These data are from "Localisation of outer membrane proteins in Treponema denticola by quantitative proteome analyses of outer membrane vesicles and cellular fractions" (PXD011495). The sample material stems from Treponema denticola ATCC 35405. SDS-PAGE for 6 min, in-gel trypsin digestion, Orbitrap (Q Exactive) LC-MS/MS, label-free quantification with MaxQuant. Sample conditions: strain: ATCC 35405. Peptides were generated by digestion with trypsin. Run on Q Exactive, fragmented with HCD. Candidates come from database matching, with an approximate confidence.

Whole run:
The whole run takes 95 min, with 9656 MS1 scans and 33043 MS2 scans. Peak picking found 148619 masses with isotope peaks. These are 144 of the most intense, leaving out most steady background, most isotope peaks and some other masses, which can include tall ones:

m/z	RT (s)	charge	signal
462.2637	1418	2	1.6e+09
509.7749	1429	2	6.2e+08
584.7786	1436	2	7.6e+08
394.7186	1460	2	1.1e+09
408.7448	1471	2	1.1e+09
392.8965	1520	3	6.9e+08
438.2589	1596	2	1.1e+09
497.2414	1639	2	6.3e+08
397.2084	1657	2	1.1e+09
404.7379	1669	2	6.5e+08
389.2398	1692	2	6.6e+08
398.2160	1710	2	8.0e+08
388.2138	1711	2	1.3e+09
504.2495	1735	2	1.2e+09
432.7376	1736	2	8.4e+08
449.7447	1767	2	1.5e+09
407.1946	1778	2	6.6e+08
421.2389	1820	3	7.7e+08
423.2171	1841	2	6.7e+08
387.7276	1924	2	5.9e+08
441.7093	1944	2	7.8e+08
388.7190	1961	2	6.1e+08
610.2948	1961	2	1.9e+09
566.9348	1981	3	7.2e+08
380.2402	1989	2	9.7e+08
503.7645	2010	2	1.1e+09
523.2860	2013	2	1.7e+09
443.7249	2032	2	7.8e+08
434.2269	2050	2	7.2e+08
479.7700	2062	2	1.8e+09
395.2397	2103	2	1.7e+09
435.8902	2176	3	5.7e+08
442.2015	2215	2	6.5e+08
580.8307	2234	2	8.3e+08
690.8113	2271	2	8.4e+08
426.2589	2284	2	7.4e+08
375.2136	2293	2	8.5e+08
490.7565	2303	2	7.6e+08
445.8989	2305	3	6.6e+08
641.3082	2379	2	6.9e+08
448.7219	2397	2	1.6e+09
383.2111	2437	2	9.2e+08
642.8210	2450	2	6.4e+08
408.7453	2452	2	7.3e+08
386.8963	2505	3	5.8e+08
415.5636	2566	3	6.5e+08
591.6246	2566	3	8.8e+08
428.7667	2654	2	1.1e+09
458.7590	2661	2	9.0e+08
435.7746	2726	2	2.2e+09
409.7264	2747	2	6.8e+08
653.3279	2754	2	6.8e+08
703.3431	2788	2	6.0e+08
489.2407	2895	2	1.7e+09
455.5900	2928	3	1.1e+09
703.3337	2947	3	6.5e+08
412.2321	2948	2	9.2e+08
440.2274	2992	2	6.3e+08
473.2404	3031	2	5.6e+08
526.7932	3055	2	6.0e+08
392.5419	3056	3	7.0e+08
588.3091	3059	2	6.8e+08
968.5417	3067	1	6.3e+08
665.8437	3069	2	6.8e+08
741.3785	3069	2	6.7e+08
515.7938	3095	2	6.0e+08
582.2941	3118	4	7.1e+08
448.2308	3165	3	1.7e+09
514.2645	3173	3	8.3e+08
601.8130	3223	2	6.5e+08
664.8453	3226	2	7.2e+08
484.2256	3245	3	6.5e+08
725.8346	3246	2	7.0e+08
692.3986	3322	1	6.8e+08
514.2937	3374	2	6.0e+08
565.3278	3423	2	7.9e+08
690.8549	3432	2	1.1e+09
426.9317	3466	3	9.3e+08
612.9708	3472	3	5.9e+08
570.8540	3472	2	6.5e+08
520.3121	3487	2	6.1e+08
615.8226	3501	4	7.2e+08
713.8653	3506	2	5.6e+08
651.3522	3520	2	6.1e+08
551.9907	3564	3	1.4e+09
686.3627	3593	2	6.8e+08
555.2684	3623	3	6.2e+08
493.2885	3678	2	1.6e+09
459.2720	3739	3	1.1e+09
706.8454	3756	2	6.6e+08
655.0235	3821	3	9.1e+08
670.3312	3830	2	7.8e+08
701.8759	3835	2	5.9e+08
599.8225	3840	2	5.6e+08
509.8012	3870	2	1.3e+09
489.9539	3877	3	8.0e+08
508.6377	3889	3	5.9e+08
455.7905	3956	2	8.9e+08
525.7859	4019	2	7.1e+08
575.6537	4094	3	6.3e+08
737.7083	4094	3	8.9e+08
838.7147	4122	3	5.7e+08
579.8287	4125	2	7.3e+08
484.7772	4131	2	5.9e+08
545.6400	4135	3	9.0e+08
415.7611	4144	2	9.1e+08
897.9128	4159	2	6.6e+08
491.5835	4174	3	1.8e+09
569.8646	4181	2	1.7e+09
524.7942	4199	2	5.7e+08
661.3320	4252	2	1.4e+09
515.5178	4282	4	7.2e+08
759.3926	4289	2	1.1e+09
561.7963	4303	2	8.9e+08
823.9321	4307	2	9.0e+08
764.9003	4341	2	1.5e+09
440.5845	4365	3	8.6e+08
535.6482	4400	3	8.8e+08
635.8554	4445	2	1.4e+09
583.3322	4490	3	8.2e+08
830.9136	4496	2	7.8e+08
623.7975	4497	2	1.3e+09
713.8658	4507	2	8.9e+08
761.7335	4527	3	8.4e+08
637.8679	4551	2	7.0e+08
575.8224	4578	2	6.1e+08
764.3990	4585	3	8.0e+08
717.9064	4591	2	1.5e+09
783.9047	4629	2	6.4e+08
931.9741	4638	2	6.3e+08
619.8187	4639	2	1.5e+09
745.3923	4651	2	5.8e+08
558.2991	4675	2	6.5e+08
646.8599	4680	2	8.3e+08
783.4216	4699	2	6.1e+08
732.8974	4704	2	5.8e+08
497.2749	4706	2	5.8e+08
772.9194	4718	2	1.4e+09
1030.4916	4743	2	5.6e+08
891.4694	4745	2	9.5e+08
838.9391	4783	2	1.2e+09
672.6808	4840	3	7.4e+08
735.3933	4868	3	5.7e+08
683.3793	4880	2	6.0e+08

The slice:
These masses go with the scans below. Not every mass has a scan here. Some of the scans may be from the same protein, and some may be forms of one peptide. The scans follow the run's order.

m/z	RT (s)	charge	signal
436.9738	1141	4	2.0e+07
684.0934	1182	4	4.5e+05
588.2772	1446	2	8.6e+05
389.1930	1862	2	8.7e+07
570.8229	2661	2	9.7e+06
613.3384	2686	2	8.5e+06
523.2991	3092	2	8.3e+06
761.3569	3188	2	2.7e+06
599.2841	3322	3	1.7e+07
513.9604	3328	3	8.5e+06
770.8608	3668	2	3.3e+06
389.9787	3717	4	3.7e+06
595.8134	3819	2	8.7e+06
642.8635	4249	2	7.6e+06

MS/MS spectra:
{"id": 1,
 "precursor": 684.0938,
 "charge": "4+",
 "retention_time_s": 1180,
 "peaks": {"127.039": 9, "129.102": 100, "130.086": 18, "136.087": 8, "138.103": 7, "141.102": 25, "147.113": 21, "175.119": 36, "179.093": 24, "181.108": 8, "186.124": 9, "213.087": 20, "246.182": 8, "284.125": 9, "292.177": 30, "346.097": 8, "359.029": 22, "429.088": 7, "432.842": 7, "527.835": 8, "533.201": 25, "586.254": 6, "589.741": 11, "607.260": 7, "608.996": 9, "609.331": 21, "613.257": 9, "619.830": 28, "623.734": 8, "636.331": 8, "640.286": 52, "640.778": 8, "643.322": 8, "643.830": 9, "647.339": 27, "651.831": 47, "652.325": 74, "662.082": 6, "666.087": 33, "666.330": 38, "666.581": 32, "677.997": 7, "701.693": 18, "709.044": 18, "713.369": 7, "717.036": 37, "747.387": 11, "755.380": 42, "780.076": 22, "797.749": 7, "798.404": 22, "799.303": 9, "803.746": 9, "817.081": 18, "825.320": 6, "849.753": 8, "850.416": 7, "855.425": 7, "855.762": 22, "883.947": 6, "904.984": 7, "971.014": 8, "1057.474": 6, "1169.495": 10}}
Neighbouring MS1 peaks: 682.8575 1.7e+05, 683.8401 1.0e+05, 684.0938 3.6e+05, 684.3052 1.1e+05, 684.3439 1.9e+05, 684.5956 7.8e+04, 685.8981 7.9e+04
Peptide call: no peptide assigned

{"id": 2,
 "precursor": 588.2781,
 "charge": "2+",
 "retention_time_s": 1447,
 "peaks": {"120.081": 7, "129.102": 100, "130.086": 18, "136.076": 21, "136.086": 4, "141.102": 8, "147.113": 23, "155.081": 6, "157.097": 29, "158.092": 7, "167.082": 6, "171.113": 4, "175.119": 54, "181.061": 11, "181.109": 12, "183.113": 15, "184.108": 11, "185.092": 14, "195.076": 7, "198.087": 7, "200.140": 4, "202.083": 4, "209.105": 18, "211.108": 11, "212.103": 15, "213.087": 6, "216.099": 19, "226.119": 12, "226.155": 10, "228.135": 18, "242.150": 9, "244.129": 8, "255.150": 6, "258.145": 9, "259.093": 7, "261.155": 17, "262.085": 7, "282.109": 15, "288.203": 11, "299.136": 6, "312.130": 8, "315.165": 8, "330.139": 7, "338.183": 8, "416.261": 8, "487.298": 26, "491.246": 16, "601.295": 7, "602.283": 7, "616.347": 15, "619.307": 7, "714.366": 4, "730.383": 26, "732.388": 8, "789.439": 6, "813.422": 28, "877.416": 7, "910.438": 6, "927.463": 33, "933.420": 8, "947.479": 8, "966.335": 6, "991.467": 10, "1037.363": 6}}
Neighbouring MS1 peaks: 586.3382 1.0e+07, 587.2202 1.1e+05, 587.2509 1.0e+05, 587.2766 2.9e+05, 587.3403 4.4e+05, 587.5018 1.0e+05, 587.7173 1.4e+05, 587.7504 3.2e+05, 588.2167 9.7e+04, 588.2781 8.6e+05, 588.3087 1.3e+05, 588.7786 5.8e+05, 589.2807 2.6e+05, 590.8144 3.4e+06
Peptide call: SPNM(+15.99)NEAQLR, near certain, 99%
From: histidine kinase (TDE_1970, Q73L95)
What each peak is: 157.097 a2, 158.092 y1-NH3, 167.082 b2-H2O, 175.119 y1, 185.092 b2, 282.109 b3-NH3, 288.203 y2, 299.136 b3, 416.261 y3, 487.298 y4, 616.347 y5, 730.383 y6, 813.422 y7-CH4SO, 877.416 y7, 927.463 y8-CH4SO, 991.467 y8
Likely also present: INSQIQTENK, charge 2, m/z 587.81; its peaks: 147.113 y1, 228.135 b2, 261.155 y2, 315.165 b3, 491.246 y4, 619.307 y5, 732.388 y6, 947.479 y8

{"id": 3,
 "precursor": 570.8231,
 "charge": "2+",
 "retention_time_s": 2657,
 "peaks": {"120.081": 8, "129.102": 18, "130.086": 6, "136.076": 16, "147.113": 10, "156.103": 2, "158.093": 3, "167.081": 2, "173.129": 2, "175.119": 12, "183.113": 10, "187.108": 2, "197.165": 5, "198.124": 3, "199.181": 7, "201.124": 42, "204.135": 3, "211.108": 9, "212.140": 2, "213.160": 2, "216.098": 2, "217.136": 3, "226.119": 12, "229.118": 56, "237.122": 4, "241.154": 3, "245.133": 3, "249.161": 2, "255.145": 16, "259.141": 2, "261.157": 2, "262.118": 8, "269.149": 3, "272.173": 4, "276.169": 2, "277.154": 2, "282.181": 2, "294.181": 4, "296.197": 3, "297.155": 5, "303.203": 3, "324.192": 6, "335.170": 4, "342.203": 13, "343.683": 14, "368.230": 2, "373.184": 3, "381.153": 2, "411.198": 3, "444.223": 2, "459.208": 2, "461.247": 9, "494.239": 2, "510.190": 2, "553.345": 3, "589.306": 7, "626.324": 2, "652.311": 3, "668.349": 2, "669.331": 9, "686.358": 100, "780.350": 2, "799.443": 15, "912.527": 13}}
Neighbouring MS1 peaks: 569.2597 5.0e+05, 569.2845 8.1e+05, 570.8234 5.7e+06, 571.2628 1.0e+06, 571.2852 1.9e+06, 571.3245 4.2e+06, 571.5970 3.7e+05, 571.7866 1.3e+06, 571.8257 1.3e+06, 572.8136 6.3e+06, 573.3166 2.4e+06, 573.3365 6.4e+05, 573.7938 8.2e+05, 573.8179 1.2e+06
Peptide call: EVIIPQANTR, near certain, 99%
From: Lon protease (lon, Q73PX5)
What each peak is: 158.093 y1-NH3, 175.119 y1, 198.124 int. PQ-CO, 201.124 a2, 211.108 b2-H2O, 213.160 int. VI, 216.098 int. NT, 226.119 int. PQ, 229.118 b2, 259.141 y2-NH3, 276.169 y2, 297.155 int. PQA, 324.192 b3-H2O, 335.170 y6-NH3 2+, 342.203 b3, 343.683 y6 2+, 373.184 y3-NH3, 411.198 int. PQAN, 444.223 y4-NH3, 461.247 y4, 589.306 y5, 668.349 y6-H2O, 669.331 y6-NH3, 686.358 y6, 799.443 y7, 912.527 y8

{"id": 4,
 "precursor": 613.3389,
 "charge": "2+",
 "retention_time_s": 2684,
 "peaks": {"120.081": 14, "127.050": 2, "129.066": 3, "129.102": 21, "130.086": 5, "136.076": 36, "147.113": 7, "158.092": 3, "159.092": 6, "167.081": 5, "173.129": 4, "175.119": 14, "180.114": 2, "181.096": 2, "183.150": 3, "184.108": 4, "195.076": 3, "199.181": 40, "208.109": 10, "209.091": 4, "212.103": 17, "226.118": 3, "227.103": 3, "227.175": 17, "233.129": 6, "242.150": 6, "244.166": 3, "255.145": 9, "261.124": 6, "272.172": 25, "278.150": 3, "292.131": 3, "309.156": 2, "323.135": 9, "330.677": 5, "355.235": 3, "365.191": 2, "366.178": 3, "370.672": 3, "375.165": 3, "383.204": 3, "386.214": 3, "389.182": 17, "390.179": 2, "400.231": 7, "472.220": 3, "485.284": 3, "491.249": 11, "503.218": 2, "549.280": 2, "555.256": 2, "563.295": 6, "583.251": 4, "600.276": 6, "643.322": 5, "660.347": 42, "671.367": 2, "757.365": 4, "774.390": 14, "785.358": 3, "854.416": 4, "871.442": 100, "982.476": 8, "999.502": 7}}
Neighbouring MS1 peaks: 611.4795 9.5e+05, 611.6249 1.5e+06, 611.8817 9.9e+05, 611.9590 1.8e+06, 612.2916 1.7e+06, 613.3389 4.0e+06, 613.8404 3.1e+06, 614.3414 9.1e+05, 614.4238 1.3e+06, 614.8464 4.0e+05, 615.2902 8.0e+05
Peptide call: LLQPNPYQPR, near certain, 99%
From: ParB family protein (TDE_0606, Q73Q38)
What each peak is: 136.076 imm(Y), 158.092 y1-NH3, 175.119 y1, 184.108 int. PN-CO, 199.181 a2, 212.103 int. PN, 226.118 int. QP, 227.175 b2, 233.129 int. PY-CO, 242.150 int. LQ, 255.145 y2-NH3, 261.124 int. PY, 272.172 y2, 292.131 int. YQ, 309.156 int. PNP, 330.677 y5 2+, 355.235 b3, 375.165 int. NPY, 383.204 y3-NH3, 389.182 int. PYQ, 400.231 y3, 472.220 int. PNPY, 563.295 y4, 600.276 int. PNPYQ, 643.322 y5-NH3, 660.347 y5, 757.365 y6-NH3, 774.390 y6, 854.416 y7-NH3, 871.442 y7, 982.476 y8-NH3, 999.502 y8

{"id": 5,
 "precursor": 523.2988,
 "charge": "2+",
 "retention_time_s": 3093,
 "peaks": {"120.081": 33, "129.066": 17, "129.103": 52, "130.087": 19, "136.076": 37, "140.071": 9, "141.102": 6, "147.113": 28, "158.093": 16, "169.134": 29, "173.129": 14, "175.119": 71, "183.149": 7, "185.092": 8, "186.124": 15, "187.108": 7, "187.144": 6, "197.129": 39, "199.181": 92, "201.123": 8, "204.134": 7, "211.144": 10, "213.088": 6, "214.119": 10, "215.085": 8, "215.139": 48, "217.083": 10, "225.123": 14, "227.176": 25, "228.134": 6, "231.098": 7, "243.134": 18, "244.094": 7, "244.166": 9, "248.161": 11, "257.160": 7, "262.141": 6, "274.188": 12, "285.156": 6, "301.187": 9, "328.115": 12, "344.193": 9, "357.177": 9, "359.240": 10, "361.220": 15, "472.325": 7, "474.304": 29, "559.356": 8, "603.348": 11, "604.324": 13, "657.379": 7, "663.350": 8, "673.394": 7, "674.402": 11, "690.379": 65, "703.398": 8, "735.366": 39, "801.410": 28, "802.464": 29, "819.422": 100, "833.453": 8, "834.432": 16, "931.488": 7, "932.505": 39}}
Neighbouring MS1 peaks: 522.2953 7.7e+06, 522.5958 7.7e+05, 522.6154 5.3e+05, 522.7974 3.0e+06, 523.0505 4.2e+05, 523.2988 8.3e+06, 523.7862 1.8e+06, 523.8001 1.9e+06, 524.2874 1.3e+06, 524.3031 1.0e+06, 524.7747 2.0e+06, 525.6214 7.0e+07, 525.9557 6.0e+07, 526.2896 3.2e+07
Peptide call: ILESELSVR, near certain, 99%
From: ParB family protein (TDE_0606, Q73Q38)
What each peak is: 158.093 y1-NH3, 173.129 int. LS-CO, 175.119 y1, 187.108 int. SV, 199.181 a2, 201.123 int. LS, 215.139 int. LE-CO, 217.083 int. ES, 225.123 int. LE-H2O, 227.176 b2, 243.134 int. LE, 257.160 y2-NH3, 274.188 y2, 344.193 y3-NH3, 361.220 y3, 474.304 y4, 603.348 y5, 690.379 y6, 801.410 y7-H2O, 819.422 y7, 932.505 y8

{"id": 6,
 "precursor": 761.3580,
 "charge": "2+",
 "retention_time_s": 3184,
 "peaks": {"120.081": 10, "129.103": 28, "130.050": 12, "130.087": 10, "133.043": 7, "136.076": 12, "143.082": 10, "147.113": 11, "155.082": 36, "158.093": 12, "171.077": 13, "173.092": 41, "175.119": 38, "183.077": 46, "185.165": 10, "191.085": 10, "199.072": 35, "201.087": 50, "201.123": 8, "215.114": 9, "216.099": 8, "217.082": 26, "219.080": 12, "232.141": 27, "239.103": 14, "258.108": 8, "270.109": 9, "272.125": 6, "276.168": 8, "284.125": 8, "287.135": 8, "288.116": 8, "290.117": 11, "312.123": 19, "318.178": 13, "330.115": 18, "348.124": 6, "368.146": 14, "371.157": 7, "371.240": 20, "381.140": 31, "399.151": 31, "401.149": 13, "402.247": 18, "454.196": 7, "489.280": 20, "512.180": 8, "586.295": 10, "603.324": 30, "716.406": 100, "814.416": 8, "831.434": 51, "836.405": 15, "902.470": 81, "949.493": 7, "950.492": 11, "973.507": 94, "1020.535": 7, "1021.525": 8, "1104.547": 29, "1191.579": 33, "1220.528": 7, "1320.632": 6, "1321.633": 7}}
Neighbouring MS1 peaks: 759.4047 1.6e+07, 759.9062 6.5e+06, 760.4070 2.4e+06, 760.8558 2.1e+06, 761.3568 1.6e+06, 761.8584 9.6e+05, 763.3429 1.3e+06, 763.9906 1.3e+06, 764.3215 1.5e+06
Peptide call: EAESMAADLNSGIGR via the M+1 peak, near certain, 99%
From: ParB family protein (TDE_0606, Q73Q38)
What each peak is: 143.082 int. AA, 158.093 y1-NH3, 173.092 a2, 175.119 y1, 183.077 b2-H2O, 191.085 int. SM-CO, 199.072 int. ES-H2O, 201.087 b2, 215.114 y2-NH3, 217.082 int. ES, 219.080 int. SM, 232.141 y2, 258.108 int. AAD, 290.117 int. SMA, 312.123 b3-H2O, 330.115 int. ESM-H2O, 348.124 int. ESM, 399.151 b4-H2O, 402.247 y4, 489.280 y5, 586.295 y6-NH3, 603.324 y6, 716.406 y7, 831.434 y8, 902.470 y9, 973.507 y10, 1104.547 y11, 1191.579 y12, 1320.632 y13, 1321.633 y13 isotope

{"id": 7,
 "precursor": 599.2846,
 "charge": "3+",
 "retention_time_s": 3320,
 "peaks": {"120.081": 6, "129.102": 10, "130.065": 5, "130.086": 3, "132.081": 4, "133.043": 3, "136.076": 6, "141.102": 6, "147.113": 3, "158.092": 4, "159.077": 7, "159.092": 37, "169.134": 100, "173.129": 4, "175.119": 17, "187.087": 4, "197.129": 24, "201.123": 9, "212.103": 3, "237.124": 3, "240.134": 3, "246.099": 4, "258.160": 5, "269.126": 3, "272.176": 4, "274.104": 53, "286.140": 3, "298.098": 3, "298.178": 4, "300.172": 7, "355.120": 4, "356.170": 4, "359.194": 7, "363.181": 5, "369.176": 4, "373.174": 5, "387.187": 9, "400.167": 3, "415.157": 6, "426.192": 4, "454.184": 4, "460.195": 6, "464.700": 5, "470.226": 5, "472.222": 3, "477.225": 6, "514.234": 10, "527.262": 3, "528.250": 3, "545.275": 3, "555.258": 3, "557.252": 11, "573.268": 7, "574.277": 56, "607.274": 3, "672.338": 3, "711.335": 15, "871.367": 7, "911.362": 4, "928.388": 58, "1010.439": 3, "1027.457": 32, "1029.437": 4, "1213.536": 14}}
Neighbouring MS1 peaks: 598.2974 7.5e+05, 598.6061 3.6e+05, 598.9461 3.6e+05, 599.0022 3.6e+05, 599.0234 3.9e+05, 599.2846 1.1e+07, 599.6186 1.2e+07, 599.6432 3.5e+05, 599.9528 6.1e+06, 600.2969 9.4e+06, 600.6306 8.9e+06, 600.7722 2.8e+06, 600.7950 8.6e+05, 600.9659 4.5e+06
Peptide call: none found

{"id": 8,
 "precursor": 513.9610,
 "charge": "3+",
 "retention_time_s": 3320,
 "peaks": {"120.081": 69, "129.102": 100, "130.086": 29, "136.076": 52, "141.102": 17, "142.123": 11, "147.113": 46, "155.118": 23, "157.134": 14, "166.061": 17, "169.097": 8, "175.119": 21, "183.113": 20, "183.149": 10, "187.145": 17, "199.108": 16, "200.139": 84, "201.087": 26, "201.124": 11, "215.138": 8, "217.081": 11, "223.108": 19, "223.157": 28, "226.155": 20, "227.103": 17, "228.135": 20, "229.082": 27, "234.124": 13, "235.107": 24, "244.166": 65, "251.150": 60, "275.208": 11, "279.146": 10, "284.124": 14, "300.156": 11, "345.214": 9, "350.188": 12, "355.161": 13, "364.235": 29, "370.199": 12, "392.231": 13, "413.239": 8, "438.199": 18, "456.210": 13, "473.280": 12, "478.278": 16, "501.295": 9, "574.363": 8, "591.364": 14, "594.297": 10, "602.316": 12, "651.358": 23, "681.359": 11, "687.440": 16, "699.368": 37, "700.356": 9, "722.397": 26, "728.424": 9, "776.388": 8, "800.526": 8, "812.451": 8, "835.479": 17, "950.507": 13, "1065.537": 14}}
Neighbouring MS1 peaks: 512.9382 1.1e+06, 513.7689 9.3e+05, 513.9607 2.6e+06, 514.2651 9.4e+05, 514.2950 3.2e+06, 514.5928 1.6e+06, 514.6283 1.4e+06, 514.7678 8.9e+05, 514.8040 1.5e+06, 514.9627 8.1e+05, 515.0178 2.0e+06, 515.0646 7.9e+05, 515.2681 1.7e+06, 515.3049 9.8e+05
Peptide call: NIIHLHLPEGATPK, near certain, 99%
From: Lon protease (lon, Q73PX5)
What each peak is: 129.102 y1-H2O, 130.086 y1-NH3, 147.113 y1, 200.139 a2, 226.155 y2-H2O, 228.135 b2, 244.166 y2, 284.124 int. PEG, 345.214 y3, 350.188 y7 2+, 355.161 int. PEGA, 364.235 int. IIH, 456.210 int. PEGAT, 478.278 b4, 501.295 int. IHLH, 591.364 b5, 602.316 y6, 681.359 y7-H2O, 699.368 y7, 728.424 b6, 812.451 y8

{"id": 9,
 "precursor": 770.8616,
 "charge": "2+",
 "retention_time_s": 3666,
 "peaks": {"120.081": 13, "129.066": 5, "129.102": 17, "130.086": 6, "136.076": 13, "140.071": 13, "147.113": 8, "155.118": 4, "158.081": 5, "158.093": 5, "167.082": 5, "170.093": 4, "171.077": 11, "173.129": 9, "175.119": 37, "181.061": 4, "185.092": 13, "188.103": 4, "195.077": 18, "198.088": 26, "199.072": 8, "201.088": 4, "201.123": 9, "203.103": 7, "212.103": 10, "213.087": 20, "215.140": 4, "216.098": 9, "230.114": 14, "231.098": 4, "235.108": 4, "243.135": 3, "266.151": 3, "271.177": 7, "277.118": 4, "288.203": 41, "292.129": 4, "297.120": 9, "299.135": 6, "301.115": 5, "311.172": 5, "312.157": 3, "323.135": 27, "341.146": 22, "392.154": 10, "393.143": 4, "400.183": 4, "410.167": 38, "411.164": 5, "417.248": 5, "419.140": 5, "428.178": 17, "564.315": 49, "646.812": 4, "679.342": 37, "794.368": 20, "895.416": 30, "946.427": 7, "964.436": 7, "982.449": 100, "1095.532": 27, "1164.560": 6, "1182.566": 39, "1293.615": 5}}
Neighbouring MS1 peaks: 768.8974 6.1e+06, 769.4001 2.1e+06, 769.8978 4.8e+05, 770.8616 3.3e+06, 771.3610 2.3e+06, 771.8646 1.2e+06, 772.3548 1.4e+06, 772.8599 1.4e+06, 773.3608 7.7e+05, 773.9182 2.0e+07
Peptide call: ETQSLSTDDFELR, near certain, 99%
From: ParB family protein (TDE_0606, Q73Q38)
What each peak is: 120.081 imm(F), 158.093 y1-NH3, 173.129 int. SL-CO, 175.119 y1, 188.103 int. QS-CO, 198.088 int. QS-H2O, 201.123 int. SL, 203.103 a2, 212.103 int. TQ-H2O, 213.087 b2-H2O, 215.140 int. EL-CO, 216.098 int. QS, 230.114 int. TQ, 231.098 b2, 243.135 int. EL, 271.177 y2-NH3, 277.118 int. FE, 288.203 y2, 341.146 b3-H2O, 417.248 y3, 419.140 int. STDD, 428.178 b4-H2O, 564.315 y4, 646.812 y11-H2O 2+, 679.342 y5, 794.368 y6, 895.416 y7, 964.436 y8-H2O, 982.449 y8, 1095.532 y9, 1164.560 y10-H2O, 1182.566 y10

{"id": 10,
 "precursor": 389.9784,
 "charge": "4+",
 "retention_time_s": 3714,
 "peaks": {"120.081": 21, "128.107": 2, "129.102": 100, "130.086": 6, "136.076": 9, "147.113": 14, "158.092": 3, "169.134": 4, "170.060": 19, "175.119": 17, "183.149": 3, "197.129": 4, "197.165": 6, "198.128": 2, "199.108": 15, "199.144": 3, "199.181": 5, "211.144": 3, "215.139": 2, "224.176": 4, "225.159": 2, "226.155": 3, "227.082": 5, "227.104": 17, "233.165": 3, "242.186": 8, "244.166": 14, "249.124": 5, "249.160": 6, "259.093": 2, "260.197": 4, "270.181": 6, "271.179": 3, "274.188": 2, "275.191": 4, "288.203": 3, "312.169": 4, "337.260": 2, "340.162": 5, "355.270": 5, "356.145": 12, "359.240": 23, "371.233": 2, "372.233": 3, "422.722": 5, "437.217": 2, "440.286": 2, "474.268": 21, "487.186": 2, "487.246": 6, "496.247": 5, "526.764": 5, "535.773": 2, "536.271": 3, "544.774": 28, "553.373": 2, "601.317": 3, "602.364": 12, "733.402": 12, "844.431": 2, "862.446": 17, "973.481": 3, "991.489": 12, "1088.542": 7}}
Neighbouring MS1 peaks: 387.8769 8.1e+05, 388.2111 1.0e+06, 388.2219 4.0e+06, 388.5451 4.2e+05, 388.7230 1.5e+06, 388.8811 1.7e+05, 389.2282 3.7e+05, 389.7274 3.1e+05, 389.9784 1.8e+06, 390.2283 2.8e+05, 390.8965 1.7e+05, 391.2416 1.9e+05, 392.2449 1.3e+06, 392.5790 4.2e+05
Peptide call: ILKLPEEMKDALR via the M+1 peak, very likely, 95%
From: ParB family protein (TDE_0606, Q73Q38)
What each peak is: 158.092 y1-NH3, 169.134 b3-H2O 2+, 175.119 y1, 199.181 a2, 271.179 y2-NH3, 288.203 y2, 337.260 b3-H2O, 355.270 b3, 356.145 int. PEE, 359.240 y3, 422.722 y7-H2O 2+, 474.268 y4, 487.186 int. PEEM, 487.246 y8-H2O 2+, 496.247 y8 2+, 535.773 y9-H2O 2+, 536.271 y9-H2O 2+ isotope, 544.774 y9 2+, 601.317 y10 2+, 602.364 y5, 733.402 y6, 844.431 y7-H2O, 862.446 y7, 973.481 y8-H2O, 991.489 y8, 1088.542 y9

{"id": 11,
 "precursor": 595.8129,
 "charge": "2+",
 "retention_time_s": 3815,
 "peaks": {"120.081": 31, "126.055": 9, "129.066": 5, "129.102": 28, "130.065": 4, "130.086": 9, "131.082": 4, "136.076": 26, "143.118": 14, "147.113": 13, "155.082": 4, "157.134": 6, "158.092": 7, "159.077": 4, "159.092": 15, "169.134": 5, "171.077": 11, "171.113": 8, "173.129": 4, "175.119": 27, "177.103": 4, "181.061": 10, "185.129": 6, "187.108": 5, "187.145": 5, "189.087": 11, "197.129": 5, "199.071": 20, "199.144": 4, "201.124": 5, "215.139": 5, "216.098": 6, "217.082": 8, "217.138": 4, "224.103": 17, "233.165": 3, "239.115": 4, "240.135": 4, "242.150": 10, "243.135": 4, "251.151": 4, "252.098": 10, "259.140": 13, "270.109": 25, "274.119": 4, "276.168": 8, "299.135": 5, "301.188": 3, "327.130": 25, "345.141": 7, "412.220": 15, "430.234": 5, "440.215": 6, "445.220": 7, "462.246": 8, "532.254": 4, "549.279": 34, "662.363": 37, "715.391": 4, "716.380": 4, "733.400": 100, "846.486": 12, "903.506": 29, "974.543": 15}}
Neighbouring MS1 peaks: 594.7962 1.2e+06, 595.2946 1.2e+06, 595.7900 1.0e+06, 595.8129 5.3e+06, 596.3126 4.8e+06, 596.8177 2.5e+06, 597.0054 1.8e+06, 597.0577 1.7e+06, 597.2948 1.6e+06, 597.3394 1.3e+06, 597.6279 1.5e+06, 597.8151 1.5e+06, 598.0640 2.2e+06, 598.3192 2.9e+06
Peptide call: ESAGIALSWTR, near certain, 99%
From: Lon protease (lon, Q73PX5)
What each peak is: 129.066 int. AG, 131.082 int. SA-CO, 143.118 int. GI-CO, 157.134 int. IA-CO, 158.092 y1-NH3, 159.077 int. SA, 159.092 imm(W), 171.113 int. GI, 173.129 int. LS-CO, 175.119 y1, 185.129 int. IA, 189.087 a2, 199.071 b2-H2O, 201.124 int. LS, 216.098 int. SAG, 217.082 b2, 242.150 int. AGI, 259.140 y2-NH3, 270.109 b3-H2O, 274.119 int. SW, 276.168 y2, 327.130 b4-H2O, 345.141 b4, 440.215 b5-H2O, 445.220 y3-NH3, 462.246 y3, 532.254 y4-NH3, 549.279 y4, 662.363 y5, 715.391 y6-H2O, 716.380 y6-NH3, 733.400 y6, 846.486 y7, 903.506 y8, 974.543 y9

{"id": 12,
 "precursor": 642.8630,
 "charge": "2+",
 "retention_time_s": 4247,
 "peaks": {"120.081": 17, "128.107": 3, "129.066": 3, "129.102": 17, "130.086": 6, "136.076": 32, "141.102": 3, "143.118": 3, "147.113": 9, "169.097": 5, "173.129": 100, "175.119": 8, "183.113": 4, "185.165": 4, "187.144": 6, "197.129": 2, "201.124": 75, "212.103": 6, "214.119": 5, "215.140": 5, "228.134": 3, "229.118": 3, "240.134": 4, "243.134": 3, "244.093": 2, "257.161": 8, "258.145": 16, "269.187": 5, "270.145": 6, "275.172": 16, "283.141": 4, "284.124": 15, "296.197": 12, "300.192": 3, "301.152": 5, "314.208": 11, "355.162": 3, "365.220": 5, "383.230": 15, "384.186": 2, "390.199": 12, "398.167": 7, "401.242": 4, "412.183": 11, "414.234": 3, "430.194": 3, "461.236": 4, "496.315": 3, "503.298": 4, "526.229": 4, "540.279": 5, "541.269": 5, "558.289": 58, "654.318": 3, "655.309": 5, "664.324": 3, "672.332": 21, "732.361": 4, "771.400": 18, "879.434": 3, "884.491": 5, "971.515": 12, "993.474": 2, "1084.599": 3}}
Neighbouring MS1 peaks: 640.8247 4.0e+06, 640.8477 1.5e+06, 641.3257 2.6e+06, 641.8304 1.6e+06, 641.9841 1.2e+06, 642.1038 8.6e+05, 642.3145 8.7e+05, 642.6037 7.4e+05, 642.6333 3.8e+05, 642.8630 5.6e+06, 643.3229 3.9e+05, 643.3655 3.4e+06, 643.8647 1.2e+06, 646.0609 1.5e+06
Peptide call: SLLSIVNPADQK, near certain, 99%
From: ParB family protein (TDE_0606, Q73Q38)
What each peak is: 129.102 y1-H2O, 130.086 y1-NH3, 141.102 int. PA-CO, 147.113 y1, 169.097 int. PA, 173.129 a2, 183.113 b2-H2O, 201.124 b2, 212.103 int. NP, 214.119 int. VN, 244.093 int. DQ, 257.161 y2-H2O, 258.145 y2-NH3, 275.172 y2, 283.141 int. NPA, 284.124 int. PAD, 296.197 b3-H2O, 300.192 int. SIV, 314.208 b3, 383.230 b4-H2O, 390.199 y3, 398.167 int. NPAD, 401.242 b4, 412.183 int. PADQ, 414.234 int. SIVN, 461.236 y4, 496.315 b5-H2O, 540.279 y5-H2O, 558.289 y5, 654.318 y6-H2O, 655.309 y6-NH3, 672.332 y6, 771.400 y7, 884.491 y8, 971.515 y9, 1084.599 y10

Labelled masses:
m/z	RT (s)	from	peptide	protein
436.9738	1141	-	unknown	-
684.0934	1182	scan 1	unknown	-
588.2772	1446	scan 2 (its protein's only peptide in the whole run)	SPNM(+15.99)NEAQLR	histidine kinase (Q73L95) (rests on one peptide)
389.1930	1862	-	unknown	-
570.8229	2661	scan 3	EVIIPQANTR	lon
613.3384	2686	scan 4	LLQPNPYQPR	ParB family protein (Q73Q38)
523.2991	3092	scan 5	ILESELSVR	ParB family protein (Q73Q38)
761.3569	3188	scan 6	EAESMAADLNSGIGR via the M+1 peak	ParB family protein (Q73Q38)
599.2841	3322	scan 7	unknown	-
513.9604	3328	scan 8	NIIHLHLPEGATPK	lon
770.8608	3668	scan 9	ETQSLSTDDFELR	ParB family protein (Q73Q38)
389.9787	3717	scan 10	ILKLPEEMKDALR via the M+1 peak	ParB family protein (Q73Q38)
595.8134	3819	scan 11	ESAGIALSWTR	lon
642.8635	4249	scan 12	SLLSIVNPADQK	ParB family protein (Q73Q38)

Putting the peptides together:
- Scans 3, 8 and 11: 3 peptides of Lon protease (lon, Q73PX5). These scans cover residues 646-656, 673-686 and 744-753 of its 791 residues.
- Scans 4, 5, 6, 9, 10 and 12: 6 peptides of ParB family protein (TDE_0606, Q73Q38). These scans cover residues 41-50, 170-182, 193-204, 210-233 and 241-253 of its 297 residues.